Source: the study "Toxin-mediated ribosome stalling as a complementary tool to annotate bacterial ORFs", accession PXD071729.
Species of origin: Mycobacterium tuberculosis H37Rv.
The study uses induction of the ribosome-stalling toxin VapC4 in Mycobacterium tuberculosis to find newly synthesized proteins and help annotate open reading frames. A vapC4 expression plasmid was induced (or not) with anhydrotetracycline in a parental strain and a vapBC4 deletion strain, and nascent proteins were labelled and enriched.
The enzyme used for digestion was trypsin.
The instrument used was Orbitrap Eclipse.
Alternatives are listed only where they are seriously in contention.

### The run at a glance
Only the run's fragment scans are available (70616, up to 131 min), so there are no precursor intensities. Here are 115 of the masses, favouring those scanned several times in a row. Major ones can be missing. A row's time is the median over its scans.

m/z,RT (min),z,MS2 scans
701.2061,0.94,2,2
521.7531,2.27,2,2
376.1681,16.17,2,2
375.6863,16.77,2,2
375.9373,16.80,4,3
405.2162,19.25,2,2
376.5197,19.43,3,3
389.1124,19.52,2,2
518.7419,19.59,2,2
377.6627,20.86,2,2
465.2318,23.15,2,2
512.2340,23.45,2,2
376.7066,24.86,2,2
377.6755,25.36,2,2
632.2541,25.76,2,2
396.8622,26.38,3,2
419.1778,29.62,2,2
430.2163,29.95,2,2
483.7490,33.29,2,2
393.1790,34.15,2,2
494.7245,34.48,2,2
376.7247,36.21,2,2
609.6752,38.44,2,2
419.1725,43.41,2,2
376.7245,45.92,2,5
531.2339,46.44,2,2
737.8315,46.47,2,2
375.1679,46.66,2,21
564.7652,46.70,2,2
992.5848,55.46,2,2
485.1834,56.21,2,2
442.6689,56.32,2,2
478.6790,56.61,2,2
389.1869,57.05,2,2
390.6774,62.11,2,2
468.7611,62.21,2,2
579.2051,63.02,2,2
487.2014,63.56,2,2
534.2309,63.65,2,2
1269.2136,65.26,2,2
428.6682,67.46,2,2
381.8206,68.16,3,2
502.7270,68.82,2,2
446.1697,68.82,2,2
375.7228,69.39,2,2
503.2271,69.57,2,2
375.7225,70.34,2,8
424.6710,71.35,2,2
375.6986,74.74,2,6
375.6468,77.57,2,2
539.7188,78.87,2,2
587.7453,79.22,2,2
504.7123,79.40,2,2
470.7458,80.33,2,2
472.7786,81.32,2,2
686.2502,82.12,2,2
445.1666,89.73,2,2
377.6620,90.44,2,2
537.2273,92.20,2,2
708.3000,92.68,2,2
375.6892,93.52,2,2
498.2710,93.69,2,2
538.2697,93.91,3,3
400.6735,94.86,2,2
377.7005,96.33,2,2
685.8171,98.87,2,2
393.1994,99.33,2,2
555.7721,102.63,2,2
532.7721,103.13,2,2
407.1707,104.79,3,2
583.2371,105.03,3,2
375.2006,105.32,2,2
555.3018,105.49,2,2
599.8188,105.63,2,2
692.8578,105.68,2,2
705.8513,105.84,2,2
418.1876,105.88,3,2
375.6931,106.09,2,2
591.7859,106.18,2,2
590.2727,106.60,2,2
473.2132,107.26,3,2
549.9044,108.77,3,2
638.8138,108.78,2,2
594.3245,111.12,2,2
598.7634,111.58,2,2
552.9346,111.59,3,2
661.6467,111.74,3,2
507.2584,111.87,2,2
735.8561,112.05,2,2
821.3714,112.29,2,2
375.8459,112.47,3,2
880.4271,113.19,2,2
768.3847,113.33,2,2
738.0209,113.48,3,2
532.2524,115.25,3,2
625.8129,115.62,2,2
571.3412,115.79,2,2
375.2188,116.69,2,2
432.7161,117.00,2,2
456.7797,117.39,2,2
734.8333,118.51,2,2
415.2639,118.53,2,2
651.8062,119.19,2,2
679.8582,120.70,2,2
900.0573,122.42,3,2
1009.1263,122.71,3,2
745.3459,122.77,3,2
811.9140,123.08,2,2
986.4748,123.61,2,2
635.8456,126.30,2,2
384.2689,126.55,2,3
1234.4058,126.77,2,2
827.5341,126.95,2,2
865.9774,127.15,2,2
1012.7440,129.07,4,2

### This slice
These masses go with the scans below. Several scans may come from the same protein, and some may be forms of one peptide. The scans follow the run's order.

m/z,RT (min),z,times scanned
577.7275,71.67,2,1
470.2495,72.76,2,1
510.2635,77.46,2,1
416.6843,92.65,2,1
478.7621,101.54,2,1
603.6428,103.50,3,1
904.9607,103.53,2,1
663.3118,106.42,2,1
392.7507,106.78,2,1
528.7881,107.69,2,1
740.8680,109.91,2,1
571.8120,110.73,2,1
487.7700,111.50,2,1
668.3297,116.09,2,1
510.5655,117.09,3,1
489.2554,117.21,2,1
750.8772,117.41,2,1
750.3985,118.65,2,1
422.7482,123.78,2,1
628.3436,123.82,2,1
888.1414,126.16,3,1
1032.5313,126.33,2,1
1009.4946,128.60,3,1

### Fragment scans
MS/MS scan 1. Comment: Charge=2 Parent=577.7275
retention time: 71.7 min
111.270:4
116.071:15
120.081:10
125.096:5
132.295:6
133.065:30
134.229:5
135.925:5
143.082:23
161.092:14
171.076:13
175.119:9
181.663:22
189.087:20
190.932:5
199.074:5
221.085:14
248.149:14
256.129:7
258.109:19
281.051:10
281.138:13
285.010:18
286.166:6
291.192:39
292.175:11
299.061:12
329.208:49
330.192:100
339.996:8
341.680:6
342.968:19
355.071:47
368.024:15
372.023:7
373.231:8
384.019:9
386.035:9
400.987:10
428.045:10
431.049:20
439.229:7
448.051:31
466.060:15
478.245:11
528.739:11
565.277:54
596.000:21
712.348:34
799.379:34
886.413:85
Fragment matches: nothing assigned
Sequence: no reliable match

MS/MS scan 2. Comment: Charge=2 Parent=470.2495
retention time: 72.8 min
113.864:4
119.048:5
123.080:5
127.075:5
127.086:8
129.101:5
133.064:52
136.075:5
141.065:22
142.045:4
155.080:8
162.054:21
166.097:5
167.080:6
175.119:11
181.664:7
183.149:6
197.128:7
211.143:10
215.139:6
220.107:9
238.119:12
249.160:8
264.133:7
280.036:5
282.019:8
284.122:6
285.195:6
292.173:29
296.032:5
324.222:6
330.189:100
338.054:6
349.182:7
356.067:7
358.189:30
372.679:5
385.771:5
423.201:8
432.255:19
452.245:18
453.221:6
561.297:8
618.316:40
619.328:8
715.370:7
Fragment matches: 175.119 -> y1 +R; 432.255 -> y4 +GVT; 561.297 -> y5 +E; 618.316 -> y6 +G; 715.370 -> y7 +P; 358.189 -> y7++; 349.182 -> y7-H2O++; 197.128 -> a2; 284.122 -> internal PGE
Sequence: [Gln->pyro-Glu]-QLPGEGVTR
Probability: 99%
Alternative assignments: none in contention
From: Carboxyltransferase domain-containing protein (Rv0263c, P95220)

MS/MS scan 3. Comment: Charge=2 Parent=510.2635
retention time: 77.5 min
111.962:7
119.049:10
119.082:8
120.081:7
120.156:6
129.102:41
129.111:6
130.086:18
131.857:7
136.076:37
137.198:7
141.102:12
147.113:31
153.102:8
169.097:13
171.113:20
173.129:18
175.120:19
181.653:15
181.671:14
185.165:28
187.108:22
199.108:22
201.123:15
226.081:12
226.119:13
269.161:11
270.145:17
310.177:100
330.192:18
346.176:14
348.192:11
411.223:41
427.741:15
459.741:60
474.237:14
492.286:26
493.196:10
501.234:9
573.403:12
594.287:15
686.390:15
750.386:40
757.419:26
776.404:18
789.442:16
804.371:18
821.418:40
Fragment matches: 147.113 -> y1 +K; 348.192 -> y3 +SN; 594.287 -> y5 +M[Oxidation]V; 750.386 -> y7 +GV; 821.418 -> y8 +A; 459.741 -> y9++ +P; 199.108 -> b2 +TP; 270.145 -> b3 +A; 129.102 -> y1-H2O; 130.086 -> y1-NH3; 757.419 -> y8-CH4SO; 427.741 -> y9-CH4SO++; 171.113 -> a2; 226.119 -> internal PAG
Sequence: TPAGVM[Oxidation]VSNK
Probability: 99%
Alternative assignments: none in contention
From: Putative fatty-acid--CoA ligase fadD25 (fadD25, P9WQ45)

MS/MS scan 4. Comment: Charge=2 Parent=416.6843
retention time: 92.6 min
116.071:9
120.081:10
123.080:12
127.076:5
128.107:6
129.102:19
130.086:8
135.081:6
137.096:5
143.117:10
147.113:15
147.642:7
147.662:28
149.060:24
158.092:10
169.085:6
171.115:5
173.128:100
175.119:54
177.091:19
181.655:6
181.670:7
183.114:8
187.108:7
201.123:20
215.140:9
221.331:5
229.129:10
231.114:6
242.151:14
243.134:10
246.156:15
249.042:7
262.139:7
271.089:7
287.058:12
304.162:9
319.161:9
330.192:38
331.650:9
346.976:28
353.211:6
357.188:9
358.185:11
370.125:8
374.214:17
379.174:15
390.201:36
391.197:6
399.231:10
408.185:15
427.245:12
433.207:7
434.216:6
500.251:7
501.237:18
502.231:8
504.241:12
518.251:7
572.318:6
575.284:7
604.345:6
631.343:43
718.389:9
Fragment matches: nothing assigned
Sequence: no peptide assigned

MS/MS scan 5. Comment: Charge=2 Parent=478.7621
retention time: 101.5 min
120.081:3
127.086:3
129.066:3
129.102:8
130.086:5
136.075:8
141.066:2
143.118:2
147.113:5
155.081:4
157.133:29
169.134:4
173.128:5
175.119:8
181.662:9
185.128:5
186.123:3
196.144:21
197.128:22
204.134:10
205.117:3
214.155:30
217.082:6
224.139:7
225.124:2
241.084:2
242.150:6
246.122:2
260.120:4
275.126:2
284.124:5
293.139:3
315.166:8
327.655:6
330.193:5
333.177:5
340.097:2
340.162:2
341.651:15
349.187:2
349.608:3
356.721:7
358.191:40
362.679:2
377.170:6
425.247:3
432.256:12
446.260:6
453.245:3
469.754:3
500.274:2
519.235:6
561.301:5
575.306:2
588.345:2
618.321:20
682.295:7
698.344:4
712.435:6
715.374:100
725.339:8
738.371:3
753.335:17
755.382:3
Compared with scan 2, this peptide measures about 17.03 Da heavier. The peaks in common include that scan's y1, y4, y5, y6, y7 and y7++.
Fragment matches: 175.119 -> y1 +R; 432.256 -> y4 +GVT; 561.301 -> y5 +E; 618.321 -> y6 +G; 715.374 -> y7 +P; 358.191 -> y7++; 242.150 -> b2 +QL; 698.344 -> y7-NH3; 349.187 -> y7-H2O++; 224.139 -> b2-H2O; 225.124 -> b2-NH3; 214.155 -> a2; 469.754 -> precursor-H2O++; 127.086 -> internal PG-CO; 155.081 -> internal PG; 284.124 -> internal PGE
Sequence: QLPGEGVTR
Probability: 99%
Alternative assignments: none in contention
From: Carboxyltransferase domain-containing protein (Rv0263c, P95220)

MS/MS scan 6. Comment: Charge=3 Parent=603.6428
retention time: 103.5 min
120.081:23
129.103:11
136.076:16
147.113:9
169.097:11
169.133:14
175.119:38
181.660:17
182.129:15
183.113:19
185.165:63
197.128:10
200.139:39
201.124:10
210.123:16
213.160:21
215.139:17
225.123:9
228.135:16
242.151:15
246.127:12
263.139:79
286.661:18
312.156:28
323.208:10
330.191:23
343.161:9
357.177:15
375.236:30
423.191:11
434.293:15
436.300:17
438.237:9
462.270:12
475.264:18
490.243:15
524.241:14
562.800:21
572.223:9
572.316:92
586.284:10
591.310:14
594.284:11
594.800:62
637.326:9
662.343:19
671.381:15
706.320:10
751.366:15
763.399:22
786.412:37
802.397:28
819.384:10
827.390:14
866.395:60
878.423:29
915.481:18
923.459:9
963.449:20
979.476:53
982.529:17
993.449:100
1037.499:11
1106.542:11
Fragment matches: 175.119 -> y1 +R; 475.264 -> y5; 572.316 -> y6 +P; 286.661 -> y6++; 671.381 -> y7 +V; 786.412 -> y8 +D; 982.529 -> y10 +PV; 242.151 -> b2 +LQ; 357.177 -> b3 +D; 827.390 -> b7; 225.123 -> b2-NH3
Sequence: LQDINDQPVDVPAATGR
Probability: 99%
Alternative assignments: none in contention
From: Uncharacterized protein (Rv1676, O53923)
Further peaks fit a co-eluting peptide: VLDDTAESSLR/2 at m/z 603.30, with 213.160 -> b2; 375.236 -> y3; 462.270 -> y4; 591.310 -> y5; 662.343 -> y6; 763.399 -> y7; 878.423 -> y8; 993.449 -> y9

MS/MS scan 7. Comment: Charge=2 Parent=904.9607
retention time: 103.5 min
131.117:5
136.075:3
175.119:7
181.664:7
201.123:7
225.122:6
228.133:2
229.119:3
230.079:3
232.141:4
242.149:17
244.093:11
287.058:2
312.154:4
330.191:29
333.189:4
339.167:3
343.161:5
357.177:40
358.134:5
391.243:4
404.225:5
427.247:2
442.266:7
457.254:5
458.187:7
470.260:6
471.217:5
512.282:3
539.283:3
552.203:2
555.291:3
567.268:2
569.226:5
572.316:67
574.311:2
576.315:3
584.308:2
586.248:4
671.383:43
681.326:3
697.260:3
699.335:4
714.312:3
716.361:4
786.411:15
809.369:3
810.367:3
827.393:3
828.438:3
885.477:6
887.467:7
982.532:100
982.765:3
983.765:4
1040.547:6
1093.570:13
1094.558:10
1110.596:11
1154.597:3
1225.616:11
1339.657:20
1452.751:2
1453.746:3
The same neutral mass as scan 6, in a different charge state and at about the same time. Recurring here: scan 6's b2, b3, b7, y1, y6, y7, y8 and y10.
Fragment matches: 175.119 -> y1 +R; 232.141 -> y2 +G; 333.189 -> y3 +T; 404.225 -> y4 +A; 572.316 -> y6 +PA; 671.383 -> y7 +V; 786.411 -> y8 +D; 885.477 -> y9 +V; 982.532 -> y10 +P; 1110.596 -> y11 +Q; 1225.616 -> y12 +D; 1339.657 -> y13 +N; 1452.751 -> y14 +I; 242.149 -> b2 +LQ; 357.177 -> b3 +D; 470.260 -> b4 +I; 584.308 -> b5 +N; 699.335 -> b6 +D; 827.393 -> b7 +Q; 457.254 -> y5-H2O; 555.291 -> y6-NH3; 1093.570 -> y11-NH3; 225.122 -> b2-NH3; 339.167 -> b3-H2O; 567.268 -> b5-NH3; 681.326 -> b6-H2O; 809.369 -> b7-H2O; 810.367 -> b7-NH3; 442.266 -> a4; 201.123 -> internal DI-CO; 228.133 -> internal IN; 229.119 -> internal DI; 230.079 -> internal ND; 244.093 -> internal QD; 312.154 -> internal PVD; 343.161 -> internal DIN; 358.134 -> internal NDQ; 458.187 -> internal DIND; 471.217 -> internal QDIN; 1453.746 -> y14 M+1
Sequence: LQDINDQPVDVPAATGR
Probability: 99%
Alternative assignments: none in contention
From: Uncharacterized protein (Rv1676, O53923)

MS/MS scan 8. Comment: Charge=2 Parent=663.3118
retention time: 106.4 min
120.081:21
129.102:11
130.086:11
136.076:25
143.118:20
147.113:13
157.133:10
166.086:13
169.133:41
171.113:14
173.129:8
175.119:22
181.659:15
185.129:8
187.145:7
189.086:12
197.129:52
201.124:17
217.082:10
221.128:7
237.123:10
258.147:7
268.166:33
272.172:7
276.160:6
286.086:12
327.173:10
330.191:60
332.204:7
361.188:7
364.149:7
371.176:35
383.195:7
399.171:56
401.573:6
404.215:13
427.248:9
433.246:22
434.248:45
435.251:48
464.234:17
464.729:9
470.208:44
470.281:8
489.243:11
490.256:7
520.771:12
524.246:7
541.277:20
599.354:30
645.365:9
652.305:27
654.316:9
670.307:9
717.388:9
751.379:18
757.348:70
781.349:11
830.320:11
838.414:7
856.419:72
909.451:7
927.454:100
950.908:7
Fragment matches: 147.113 -> y1 +K; 276.160 -> y2 +E; 404.215 -> y4 +GA; 541.277 -> y5 +H; 757.348 -> y7 +SE; 856.419 -> y8 +V; 927.454 -> y9 +A; 464.234 -> y9++; 520.771 -> y10++ +I; 286.086 -> b3 +C[Pyro-carbamidomethyl]AA; 399.171 -> b4 +I; 470.208 -> b5 +A; 129.102 -> y1-H2O; 130.086 -> y1-NH3; 258.147 -> y2-H2O; 524.246 -> y5-NH3; 652.305 -> y6-H2O; 838.414 -> y8-H2O; 909.451 -> y9-H2O; 371.176 -> a4; 143.118 -> internal AV-CO; 157.133 -> internal AI-CO; 171.113 -> internal AV; 185.129 -> internal AI; 189.086 -> internal SE-CO; 217.082 -> internal SE
Sequence: C[Pyro-carbamidomethyl]AAIAVSEHGAEK
Probability: 70%
Alternative assignments: none of these (confidence 30%)
From: Putative fatty-acid--CoA ligase fadD25 (fadD25, P9WQ45), if the peptide is right

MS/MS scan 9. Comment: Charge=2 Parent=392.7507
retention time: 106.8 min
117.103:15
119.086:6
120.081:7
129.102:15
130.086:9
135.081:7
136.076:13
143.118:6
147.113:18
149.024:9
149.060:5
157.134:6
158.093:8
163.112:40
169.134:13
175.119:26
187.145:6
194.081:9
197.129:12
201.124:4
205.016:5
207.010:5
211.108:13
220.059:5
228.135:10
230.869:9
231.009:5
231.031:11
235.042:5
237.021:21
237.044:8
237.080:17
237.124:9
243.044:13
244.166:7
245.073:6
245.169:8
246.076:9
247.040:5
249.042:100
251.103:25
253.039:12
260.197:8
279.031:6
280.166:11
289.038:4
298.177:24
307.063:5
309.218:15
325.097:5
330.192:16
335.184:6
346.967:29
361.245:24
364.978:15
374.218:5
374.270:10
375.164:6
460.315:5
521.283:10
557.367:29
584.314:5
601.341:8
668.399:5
Fragment matches: 147.113 -> y1 +K; 260.197 -> y2 +L; 361.245 -> y3 +T; 460.315 -> y4 +V; 557.367 -> y5 +P; 228.135 -> b2 +VQ; 129.102 -> y1-H2O; 130.086 -> y1-NH3; 668.399 -> y6-NH3; 211.108 -> b2-NH3
Sequence: VQPVTLK
Probability: 99%
Alternative assignments: none in contention
From: Putative fatty-acid--CoA ligase fadD25 (fadD25, P9WQ45)

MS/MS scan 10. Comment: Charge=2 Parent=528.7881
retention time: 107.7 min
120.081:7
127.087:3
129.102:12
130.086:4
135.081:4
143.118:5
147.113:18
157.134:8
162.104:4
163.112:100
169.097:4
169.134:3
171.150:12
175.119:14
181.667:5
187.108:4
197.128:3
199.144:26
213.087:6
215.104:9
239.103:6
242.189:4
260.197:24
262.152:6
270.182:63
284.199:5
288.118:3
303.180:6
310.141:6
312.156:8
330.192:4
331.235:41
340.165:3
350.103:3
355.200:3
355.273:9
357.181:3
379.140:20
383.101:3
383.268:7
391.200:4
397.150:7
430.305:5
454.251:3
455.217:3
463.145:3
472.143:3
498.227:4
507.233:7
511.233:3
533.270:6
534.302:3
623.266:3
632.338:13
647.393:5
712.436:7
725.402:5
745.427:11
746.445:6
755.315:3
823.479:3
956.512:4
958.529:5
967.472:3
Fragment matches: 175.119 -> y1 +R; 533.270 -> y5; 632.338 -> y6 +V; 745.427 -> y7 +I; 213.087 -> b2 +DP; 312.156 -> b3 +V
Sequence: DPVIVVSGDR
Probability: 90%
Alternative assignments: none in contention
From: 5'-3' exonuclease (Rv2090, P9WNU3) (or a close relative)

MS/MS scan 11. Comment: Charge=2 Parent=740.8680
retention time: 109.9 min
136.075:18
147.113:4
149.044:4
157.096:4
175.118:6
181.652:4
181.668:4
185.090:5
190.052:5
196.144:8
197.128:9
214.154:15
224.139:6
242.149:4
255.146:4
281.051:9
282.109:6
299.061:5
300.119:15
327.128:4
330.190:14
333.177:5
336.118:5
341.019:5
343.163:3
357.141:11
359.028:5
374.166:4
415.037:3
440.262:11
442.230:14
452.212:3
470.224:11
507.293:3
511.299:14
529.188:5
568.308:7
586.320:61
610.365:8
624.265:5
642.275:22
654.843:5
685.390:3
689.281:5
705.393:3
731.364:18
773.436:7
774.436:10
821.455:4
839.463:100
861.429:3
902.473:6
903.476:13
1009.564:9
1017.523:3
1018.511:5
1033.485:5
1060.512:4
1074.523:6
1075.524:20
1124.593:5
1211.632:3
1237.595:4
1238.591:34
Fragment matches: 147.113 -> y1 +K; 333.177 -> y3 +GE; 586.320 -> y6 +PGV; 685.390 -> y7 +V; 839.463 -> y9 +PG; 1009.564 -> y11 +GL; 1124.593 -> y12 +D; 1211.632 -> y13 +S; 654.843 -> y14++ +P; 357.141 -> b4; 529.188 -> b6 +DG; 642.275 -> b7 +L; 568.308 -> y6-H2O; 821.455 -> y9-H2O; 624.265 -> b7-H2O; 282.109 -> internal DPS-H2O; 300.119 -> internal DPS; 343.163 -> internal GVGE; 470.224 -> internal PSDGL; 507.293 -> internal PGVPGV
Sequence: GDPSDGLPGVPGVGEK
Probability: 99%
Alternative assignments: none in contention
From: 5'-3' exonuclease (Rv2090, P9WNU3) (or a close relative)
Further peaks fit a co-eluting peptide: QLYGDEYVAPAPR/2 at m/z 739.87, with 175.118 -> y1; 242.149 -> b2; 440.262 -> y4; 511.299 -> y5; 610.365 -> y6; 773.436 -> y7; 902.473 -> y8; 1074.523 -> y10

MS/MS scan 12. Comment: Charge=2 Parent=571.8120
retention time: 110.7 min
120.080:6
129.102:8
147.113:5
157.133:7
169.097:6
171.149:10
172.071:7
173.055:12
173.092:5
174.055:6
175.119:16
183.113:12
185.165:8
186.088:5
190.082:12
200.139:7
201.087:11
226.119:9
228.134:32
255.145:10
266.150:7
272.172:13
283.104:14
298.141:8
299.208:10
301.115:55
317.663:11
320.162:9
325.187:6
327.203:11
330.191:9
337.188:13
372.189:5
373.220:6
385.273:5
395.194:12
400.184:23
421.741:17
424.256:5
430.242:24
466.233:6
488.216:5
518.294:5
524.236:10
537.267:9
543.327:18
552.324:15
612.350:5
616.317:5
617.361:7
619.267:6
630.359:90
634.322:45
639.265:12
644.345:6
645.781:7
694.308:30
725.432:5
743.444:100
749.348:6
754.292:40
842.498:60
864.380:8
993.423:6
Fragment matches: 175.119 -> y1 +R; 272.172 -> y2 +P; 373.220 -> y3 +T; 430.242 -> y4 +G; 543.327 -> y5 +L; 630.359 -> y6 +S; 743.444 -> y7 +I; 842.498 -> y8 +V; 173.055 -> b2 +DG; 301.115 -> b3 +Q; 400.184 -> b4 +V; 255.145 -> y2-NH3; 612.350 -> y6-H2O; 725.432 -> y7-H2O; 283.104 -> b3-H2O; 372.189 -> a4; 186.088 -> internal GQ; 200.139 -> internal QV-CO; 228.134 -> internal QV
Sequence: DGQVISLGTPR
Probability: 99%
Alternative assignments: none in contention
From: Carboxyltransferase domain-containing protein (Rv0263c, P95220)

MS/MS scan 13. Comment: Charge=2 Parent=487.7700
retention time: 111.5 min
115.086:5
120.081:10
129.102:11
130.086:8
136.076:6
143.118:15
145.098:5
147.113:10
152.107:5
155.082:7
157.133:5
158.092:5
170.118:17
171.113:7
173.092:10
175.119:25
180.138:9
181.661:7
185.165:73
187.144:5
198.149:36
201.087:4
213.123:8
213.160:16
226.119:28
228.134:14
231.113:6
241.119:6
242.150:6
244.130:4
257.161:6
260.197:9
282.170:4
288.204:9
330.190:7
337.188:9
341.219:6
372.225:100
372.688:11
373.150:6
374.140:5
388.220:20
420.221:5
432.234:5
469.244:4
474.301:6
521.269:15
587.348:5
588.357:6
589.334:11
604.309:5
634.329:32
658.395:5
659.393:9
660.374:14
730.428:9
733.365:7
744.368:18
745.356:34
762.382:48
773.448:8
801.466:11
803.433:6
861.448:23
Fragment matches: 147.113 -> y1 +K; 372.225 -> y3 +PQ; 244.130 -> y4++ +D; 762.382 -> y6 +QF; 861.448 -> y7 +V; 213.160 -> b2 +IV; 341.219 -> b3 +Q; 129.102 -> y1-H2O; 130.086 -> y1-NH3; 257.161 -> y2-H2O; 469.244 -> y4-H2O; 744.368 -> y6-H2O; 745.356 -> y6-NH3; 372.688 -> y6-H2O++; 185.165 -> a2; 226.119 -> internal PQ; 228.134 -> internal VQ; 120.081 -> imm F
Sequence: IVQFDPQK
Probability: 99%
Alternative assignments: none in contention
From: Putative fatty-acid--CoA ligase fadD25 (fadD25, P9WQ45)

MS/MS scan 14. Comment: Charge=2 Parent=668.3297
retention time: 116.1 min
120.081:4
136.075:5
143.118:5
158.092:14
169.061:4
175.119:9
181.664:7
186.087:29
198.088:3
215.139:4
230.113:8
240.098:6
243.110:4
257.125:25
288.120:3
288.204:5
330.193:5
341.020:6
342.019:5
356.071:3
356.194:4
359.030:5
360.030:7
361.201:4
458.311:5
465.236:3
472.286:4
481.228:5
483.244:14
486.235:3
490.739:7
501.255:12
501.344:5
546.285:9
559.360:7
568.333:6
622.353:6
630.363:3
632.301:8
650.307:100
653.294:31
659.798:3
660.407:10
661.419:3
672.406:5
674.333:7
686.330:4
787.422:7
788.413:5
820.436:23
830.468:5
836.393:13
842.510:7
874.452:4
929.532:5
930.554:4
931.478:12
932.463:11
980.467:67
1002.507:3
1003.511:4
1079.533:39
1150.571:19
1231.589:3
Fragment matches: 175.119 -> y1 +R; 288.204 -> y2 +L; 458.311 -> y4 +GI; 559.360 -> y5 +T; 660.407 -> y6 +T; 820.436 -> y7 +C[Carbamidomethyl]; 980.467 -> y8 +C[Carbamidomethyl]; 490.739 -> y8++; 1079.533 -> y9 +V; 1150.571 -> y10 +A; 186.087 -> b2 +NA; 257.125 -> b3 +A; 356.194 -> b4 +V; 169.061 -> b2-NH3; 240.098 -> b3-NH3; 158.092 -> a2
Sequence: NAAVC[Carbamidomethyl]C[Carbamidomethyl]TTGILR
Probability: 99%
Alternative assignments: none in contention
From: Protease HtpX homolog (htpX, P9WHS5)
Further peaks fit a co-eluting peptide: TQIDQVESTAGSLQGQWR/3 at m/z 668.66, with 230.113 -> b2; 361.201 -> y2; 674.333 -> y5; 787.422 -> y6; 874.452 -> y7; 931.478 -> y8; 1002.507 -> y9

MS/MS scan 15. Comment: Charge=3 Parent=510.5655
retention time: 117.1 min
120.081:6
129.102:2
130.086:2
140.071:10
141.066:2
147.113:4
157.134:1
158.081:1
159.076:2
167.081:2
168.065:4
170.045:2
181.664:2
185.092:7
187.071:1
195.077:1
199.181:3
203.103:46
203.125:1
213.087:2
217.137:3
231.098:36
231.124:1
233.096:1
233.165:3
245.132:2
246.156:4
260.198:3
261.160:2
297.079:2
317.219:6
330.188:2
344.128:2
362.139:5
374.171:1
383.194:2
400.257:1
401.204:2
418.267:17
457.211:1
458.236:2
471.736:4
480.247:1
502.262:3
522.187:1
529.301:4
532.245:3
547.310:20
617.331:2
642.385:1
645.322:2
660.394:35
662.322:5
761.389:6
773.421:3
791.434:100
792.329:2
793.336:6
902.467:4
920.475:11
Fragment matches: nothing assigned
Sequence: unknown
Several fragments fit a peptide of similar m/z: TEMLETGLK/2 at m/z 511.27, with 147.113 -> y1; 231.098 -> b2; 260.198 -> y2; 317.219 -> y3; 362.139 -> b3; 418.267 -> y4; 547.310 -> y5; 660.394 -> y6; 791.434 -> y7; 920.475 -> y8

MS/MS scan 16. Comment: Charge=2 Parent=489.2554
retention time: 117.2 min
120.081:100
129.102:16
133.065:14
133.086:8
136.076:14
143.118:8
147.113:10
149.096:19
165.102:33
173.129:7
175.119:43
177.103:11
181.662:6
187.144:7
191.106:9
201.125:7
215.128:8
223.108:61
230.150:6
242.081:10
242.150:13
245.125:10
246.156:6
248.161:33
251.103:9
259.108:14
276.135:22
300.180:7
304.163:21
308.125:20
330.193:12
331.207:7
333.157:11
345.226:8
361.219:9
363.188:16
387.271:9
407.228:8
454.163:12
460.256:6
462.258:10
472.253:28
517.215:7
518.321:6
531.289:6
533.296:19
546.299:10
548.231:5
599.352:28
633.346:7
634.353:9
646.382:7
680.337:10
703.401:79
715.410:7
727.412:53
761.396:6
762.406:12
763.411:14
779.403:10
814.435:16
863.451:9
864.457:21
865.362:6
Fragment matches: 175.119 -> y1 +R; 387.271 -> y3 +VL; 599.352 -> y5 +PD; 300.180 -> y5++; 727.412 -> y7 +GA; 251.103 -> b2 +SY; 308.125 -> b3 +G; 223.108 -> a2; 136.076 -> imm Y
Sequence: SYGAPDVLR
Probability: 98%
Alternative assignments: none in contention
From: Conserved protein (Rv1059, O53407)
Further peaks fit a co-eluting peptide: FQGLAVDTK/2 at m/z 489.77, with 147.113 -> y1; 248.161 -> y2; 276.135 -> b2; 333.157 -> b3; 363.188 -> y3; 462.258 -> y4; 533.296 -> y5; 646.382 -> y6; 703.401 -> y7

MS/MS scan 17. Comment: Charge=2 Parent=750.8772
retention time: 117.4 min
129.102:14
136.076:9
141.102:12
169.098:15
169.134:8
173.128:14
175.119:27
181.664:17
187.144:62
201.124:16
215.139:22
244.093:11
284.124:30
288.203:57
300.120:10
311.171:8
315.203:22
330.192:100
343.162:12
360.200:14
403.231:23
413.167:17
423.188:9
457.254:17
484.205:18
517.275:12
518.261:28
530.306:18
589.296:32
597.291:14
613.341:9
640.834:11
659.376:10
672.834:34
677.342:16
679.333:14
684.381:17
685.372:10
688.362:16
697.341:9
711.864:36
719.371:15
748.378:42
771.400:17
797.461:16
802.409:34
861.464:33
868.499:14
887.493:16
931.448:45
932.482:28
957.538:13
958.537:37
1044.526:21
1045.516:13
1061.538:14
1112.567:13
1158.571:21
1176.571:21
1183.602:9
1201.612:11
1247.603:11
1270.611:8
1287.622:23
Fragment matches: 175.119 -> y1 +R; 360.200 -> y3 +AN; 530.306 -> y5 +GL; 677.342 -> y6 +M[Oxidation]; 748.378 -> y7 +A; 861.464 -> y8 +L; 1061.538 -> y10 +EA; 1176.571 -> y11 +D; 1247.603 -> y12 +A; 672.834 -> y13++ +P; 613.341 -> y6-CH4SO; 684.381 -> y7-CH4SO; 797.461 -> y8-CH4SO; 868.499 -> y9-CH4SO; 1112.567 -> y11-CH4SO; 1183.602 -> y12-CH4SO; 640.834 -> y13-CH4SO++; 129.102 -> a2; 284.124 -> internal PAD; 413.167 -> internal PADE; 484.205 -> internal PADEA; 597.291 -> internal PADEAL
Sequence: GVPADEALAM[Oxidation]GLANR
Probability: 99%
Alternative assignments: none in contention
From: Probable enoyl-CoA hydratase EchA5 (Enoyl hydrase) (Unsaturated acyl-CoA hydratase) (Crotonase) (echA5, I6Y4E8)

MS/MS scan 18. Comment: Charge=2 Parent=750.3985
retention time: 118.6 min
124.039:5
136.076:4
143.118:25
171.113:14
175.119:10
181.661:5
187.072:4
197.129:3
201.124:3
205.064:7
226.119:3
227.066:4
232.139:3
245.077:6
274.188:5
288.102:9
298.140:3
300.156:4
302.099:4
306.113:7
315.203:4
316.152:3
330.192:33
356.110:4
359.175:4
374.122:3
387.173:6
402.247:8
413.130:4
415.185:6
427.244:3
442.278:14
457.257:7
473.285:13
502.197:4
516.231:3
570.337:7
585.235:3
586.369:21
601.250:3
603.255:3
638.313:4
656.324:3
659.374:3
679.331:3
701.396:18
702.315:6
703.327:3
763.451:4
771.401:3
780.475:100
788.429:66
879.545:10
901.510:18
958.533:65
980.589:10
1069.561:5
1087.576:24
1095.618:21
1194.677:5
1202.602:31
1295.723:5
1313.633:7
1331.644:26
Fragment matches: 175.119 -> y1 +R; 232.139 -> y2 +G; 442.278 -> y4 +PI; 570.337 -> y6 +GA; 780.475 -> y8 +PI; 879.545 -> y9 +V; 980.589 -> y10 +T; 1095.618 -> y11 +D; 1194.677 -> y12 +V; 1295.723 -> y13 +T; 205.064 -> b2 +GM[Oxidation]; 306.113 -> b3 +T; 763.451 -> y8-NH3; 288.102 -> b3-H2O; 387.173 -> b4-H2O; 502.197 -> b5-H2O; 656.324 -> b7-CH4SO; 702.315 -> b7-H2O; 226.119 -> internal GAP; 298.140 -> internal TVD-H2O; 316.152 -> internal TVD
Sequence: GM[Oxidation]TVDTVPIGAPIGR
Probability: 99%
Alternative assignments: none in contention
From: Ligand-binding SRPBCC domain-containing protein (Rv1443c, O06816)
Further peaks fit a co-eluting peptide: AVEDEGLSDLAQVR/2 at m/z 751.38, with 171.113 -> b2; 274.188 -> y2; 300.156 -> b3; 402.247 -> y3; 415.185 -> b4; 473.285 -> y4; 586.369 -> y5; 601.250 -> b6; 701.396 -> y6; 788.429 -> y7; 901.510 -> y8; 958.533 -> y9; 1087.576 -> y10; 1202.602 -> y11; 1331.644 -> y12

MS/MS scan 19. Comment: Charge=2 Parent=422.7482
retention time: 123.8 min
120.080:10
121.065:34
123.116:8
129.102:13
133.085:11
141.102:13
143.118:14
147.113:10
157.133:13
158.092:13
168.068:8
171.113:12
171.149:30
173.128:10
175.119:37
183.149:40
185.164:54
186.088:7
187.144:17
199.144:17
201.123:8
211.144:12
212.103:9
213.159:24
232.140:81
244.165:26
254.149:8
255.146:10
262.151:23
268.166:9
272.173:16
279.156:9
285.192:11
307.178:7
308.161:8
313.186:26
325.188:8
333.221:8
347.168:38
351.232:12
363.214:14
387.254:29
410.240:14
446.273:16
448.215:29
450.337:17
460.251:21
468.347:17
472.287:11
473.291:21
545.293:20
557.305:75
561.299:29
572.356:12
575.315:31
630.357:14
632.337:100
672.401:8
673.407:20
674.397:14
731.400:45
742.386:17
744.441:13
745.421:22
Fragment matches: 175.119 -> y1 +R; 262.151 -> y2 +S; 448.215 -> y4 +GE; 561.299 -> y5 +L; 632.337 -> y6 +A; 745.421 -> y7 +L; 213.159 -> b2 +VL; 158.092 -> y1-NH3; 308.161 -> y6-NH3++; 185.164 -> a2
Sequence: VLALGESR
Probability: 99%
Alternative assignments: none in contention
From: Adenine phosphoribosyltransferase (apt, P9WQ07)
Further peaks fit a co-eluting peptide: VVNPLGQPIDGR/3 at m/z 422.24, with 199.144 -> b2; 232.140 -> y2; 313.186 -> b3; 347.168 -> y3; 410.240 -> b4; 460.251 -> y4; 557.305 -> y5; 742.386 -> y7

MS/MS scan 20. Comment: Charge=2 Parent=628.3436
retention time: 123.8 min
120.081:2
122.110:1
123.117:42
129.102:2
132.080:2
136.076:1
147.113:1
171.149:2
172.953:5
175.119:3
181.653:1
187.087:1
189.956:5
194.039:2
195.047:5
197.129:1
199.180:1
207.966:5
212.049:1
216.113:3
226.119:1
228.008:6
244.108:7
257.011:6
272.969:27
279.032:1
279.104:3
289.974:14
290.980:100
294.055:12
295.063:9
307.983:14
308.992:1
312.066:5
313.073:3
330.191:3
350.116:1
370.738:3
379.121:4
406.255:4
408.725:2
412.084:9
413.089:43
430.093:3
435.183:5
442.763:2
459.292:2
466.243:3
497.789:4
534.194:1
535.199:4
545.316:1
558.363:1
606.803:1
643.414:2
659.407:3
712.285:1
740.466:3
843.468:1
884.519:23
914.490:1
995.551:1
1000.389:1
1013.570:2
Fragment matches: 147.113 -> y1 +K; 459.292 -> y5; 558.363 -> y6 +V; 659.407 -> y7 +T; 884.519 -> y9 +PQ; 442.763 -> y9++; 244.108 -> b2 +GW; 129.102 -> y1-H2O; 995.551 -> y10-NH3; 497.789 -> y10-H2O++; 216.113 -> a2
Sequence: GWQPQTVAAGLK
Probability: 90%
Alternative assignments: none in contention
From: Conserved protein (Rv1059, O53407)

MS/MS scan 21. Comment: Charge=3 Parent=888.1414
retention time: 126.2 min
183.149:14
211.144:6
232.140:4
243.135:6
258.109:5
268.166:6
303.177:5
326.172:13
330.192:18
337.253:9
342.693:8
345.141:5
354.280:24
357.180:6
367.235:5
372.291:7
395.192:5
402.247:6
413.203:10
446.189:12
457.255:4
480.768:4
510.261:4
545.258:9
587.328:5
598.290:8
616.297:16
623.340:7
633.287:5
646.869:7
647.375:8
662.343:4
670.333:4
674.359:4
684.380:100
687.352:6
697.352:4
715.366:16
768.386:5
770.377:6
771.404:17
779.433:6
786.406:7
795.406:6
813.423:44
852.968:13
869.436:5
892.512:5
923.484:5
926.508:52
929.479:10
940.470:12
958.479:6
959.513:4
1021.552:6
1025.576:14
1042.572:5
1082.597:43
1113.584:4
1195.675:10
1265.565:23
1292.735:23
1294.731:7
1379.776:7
Fragment matches: 232.140 -> y2 +GR; 303.177 -> y3 +A; 402.247 -> y4 +V; 587.328 -> y6 +GQ; 684.380 -> y7 +P; 342.693 -> y7++; 813.423 -> y8 +E; 926.508 -> y9 +I; 1025.576 -> y10 +V; 1082.597 -> y11 +G; 1195.675 -> y12 +I; 1292.735 -> y13 +P; 646.869 -> y13++; 1379.776 -> y14 +S; 852.968 -> y17++ +PID; 446.189 -> b4; 545.258 -> b5 +V; 616.297 -> b6 +A; 715.366 -> b7 +V; 786.406 -> b8 +A; 958.479 -> b10 +TA; 795.406 -> y8-H2O; 598.290 -> b6-H2O; 697.352 -> b7-H2O; 768.386 -> b8-H2O; 869.436 -> b9-H2O; 940.470 -> b10-H2O; 183.149 -> internal PI-CO; 211.144 -> internal PI; 243.135 -> internal IE; 258.109 -> internal QE; 268.166 -> internal PIG; 326.172 -> internal PID; 345.141 -> internal SQE; 357.180 -> internal QEV; 367.235 -> internal PIGV; 413.203 -> internal PIDS; 623.340 -> internal PIDSPI; 647.375 -> y13++ M+1
Sequence: TSQEVAVATAPIDSPIGVIEPGQVAGR
Probability: 99%
Alternative assignments: none in contention
From: Conserved protein (Rv1059, O53407)

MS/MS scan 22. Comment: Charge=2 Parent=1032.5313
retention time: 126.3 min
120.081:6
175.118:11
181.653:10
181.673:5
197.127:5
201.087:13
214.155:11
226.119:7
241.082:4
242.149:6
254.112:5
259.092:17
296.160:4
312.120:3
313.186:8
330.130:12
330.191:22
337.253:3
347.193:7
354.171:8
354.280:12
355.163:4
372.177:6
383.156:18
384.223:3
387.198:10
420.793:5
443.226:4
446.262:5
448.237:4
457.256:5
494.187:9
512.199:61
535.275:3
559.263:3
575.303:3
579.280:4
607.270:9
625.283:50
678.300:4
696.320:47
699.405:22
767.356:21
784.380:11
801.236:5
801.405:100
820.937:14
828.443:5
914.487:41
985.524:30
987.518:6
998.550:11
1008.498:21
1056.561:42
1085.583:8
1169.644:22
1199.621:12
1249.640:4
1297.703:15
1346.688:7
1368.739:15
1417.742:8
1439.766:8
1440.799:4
Fragment matches: 175.118 -> y1 +R; 448.237 -> y3 +C[Carbamidomethyl]L; 801.405 -> y6 +PQQ; 914.487 -> y7 +L; 985.524 -> y8 +A; 1056.561 -> y9 +A; 1169.644 -> y10 +L; 1297.703 -> y11 +Q; 1368.739 -> y12 +A; 1439.766 -> y13 +A; 254.112 -> b3 +[Gln->pyro-Glu]-QAA; 383.156 -> b4 +E; 512.199 -> b5 +E; 625.283 -> b6 +L; 696.320 -> b7 +A; 767.356 -> b8 +A; 1008.498 -> b10 +QL; 559.263 -> y4-NH3; 784.380 -> y6-NH3; 494.187 -> b5-H2O; 607.270 -> b6-H2O; 226.119 -> a3; 355.163 -> a4; 201.087 -> internal AE; 214.155 -> internal QL-CO; 241.082 -> internal EE-H2O; 242.149 -> internal QL; 259.092 -> internal EE; 312.120 -> internal AEE-H2O; 313.186 -> internal AQL; 330.130 -> internal AEE; 372.177 -> internal EEL; 384.223 -> internal LAAQ
Sequence: [Gln->pyro-Glu]-QAAEELAAQLAALPQQC[Carbamidomethyl]LR
Probability: 99%
Alternative assignments: none in contention
From: Probable enoyl-CoA hydratase EchA5 (Enoyl hydrase) (Unsaturated acyl-CoA hydratase) (Crotonase) (echA5, I6Y4E8)

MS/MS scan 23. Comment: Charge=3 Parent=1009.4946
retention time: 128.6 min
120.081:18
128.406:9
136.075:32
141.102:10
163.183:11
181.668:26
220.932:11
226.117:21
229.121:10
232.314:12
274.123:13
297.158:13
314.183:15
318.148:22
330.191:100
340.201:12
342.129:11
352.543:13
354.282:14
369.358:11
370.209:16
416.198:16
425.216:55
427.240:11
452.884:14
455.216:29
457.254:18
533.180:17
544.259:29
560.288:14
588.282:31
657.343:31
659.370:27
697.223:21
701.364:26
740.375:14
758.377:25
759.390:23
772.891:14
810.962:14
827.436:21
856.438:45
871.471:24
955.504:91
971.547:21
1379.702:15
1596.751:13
Fragment matches: 274.123 -> b3 +AAM; 416.198 -> b5 +AA; 544.259 -> b6 +Q; 657.343 -> b7 +L; 856.438 -> b9 +QA; 955.504 -> b10 +V; 1379.702 -> b15; 697.223 -> y6-NH3; 297.158 -> internal PGAA; 370.209 -> internal QLQ; 425.216 -> internal PGAAQ; 588.282 -> internal PGAAQY; 136.075 -> imm Y
Sequence: AAMAAQLQAVPGAAQYIGLVESVAGSC[Carbamidomethyl]NNY as its M+2 isotope
Probability: 60%
Alternative assignments: none of these (confidence 40%)
From: Low molecular weight T-cell antigen TB8.4 (TB8.4, O50430), if the peptide is right

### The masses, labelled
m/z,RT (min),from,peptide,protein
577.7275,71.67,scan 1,unlabelled,-
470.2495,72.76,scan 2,[Gln->pyro-Glu]-QLPGEGVTR,Carboxyltransferase domain-containing protein (P95220)
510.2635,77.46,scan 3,TPAGVM[Oxidation]VSNK,fadD25
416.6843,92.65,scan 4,unlabelled,-
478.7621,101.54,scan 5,QLPGEGVTR,Carboxyltransferase domain-containing protein (P95220)
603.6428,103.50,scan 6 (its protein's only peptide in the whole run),LQDINDQPVDVPAATGR,Uncharacterized protein (O53923) (rests on one peptide)
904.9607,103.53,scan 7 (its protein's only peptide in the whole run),LQDINDQPVDVPAATGR,Uncharacterized protein (O53923) (rests on one peptide)
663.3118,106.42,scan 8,C[Pyro-carbamidomethyl]AAIAVSEHGAEK (uncertain),"fadD25, if the peptide is right"
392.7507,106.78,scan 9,VQPVTLK,fadD25
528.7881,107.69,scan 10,DPVIVVSGDR,Rv2090 (or a close relative)
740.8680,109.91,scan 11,GDPSDGLPGVPGVGEK,Rv2090 (or a close relative)
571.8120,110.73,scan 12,DGQVISLGTPR,Carboxyltransferase domain-containing protein (P95220)
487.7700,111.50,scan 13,IVQFDPQK,fadD25
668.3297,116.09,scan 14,NAAVC[Carbamidomethyl]C[Carbamidomethyl]TTGILR,htpX
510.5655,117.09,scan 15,unlabelled,-
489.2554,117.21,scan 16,SYGAPDVLR,Conserved protein (O53407)
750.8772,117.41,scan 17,GVPADEALAM[Oxidation]GLANR,echA5
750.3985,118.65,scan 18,GM[Oxidation]TVDTVPIGAPIGR,Ligand-binding SRPBCC domain-containing protein (O06816)
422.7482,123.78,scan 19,VLALGESR,apt
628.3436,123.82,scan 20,GWQPQTVAAGLK,Conserved protein (O53407)
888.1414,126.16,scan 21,TSQEVAVATAPIDSPIGVIEPGQVAGR,Conserved protein (O53407)
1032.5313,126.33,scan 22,[Gln->pyro-Glu]-QAAEELAAQLAALPQQC[Carbamidomethyl]LR,echA5
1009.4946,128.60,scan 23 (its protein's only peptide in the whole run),AAMAAQLQAVPGAAQYIGLVESVAGSC[Carbamidomethyl]NNY as its M+2 isotope (uncertain),"TB8.4, if the peptide is right (rests on one peptide)"

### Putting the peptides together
- Scans 2, 5 and 12: 2 peptides of Carboxyltransferase domain-containing protein (Rv0263c, P95220). These scans cover residues 99-109 and 225-233 of its 300 residues.
- Scans 3, 9 and 13: 3 peptides of Putative fatty-acid--CoA ligase fadD25 (fadD25, P9WQ45). These scans cover residues 181-190, 307-313 and 353-360 of its 583 residues. Scan 8 may belong here too.
- Scans 10 and 11: 2 peptides of 5'-3' exonuclease (Rv2090, P9WNU3). These scans cover residues 138-147 and 203-218 of its 318 residues. Each could also come from a close relative.
- Scans 16, 20 and 21: 3 peptides of Conserved protein (Rv1059, O53407). These scans cover residues 162-170, 216-242 and 298-309 of its 354 residues.
- Scans 17 and 22: 2 peptides of Probable enoyl-CoA hydratase EchA5 (Enoyl hydrase) (Unsaturated acyl-CoA hydratase) (Crotonase) (echA5, I6Y4E8). These scans cover residues 163-177 and 186-204 of its 263 residues.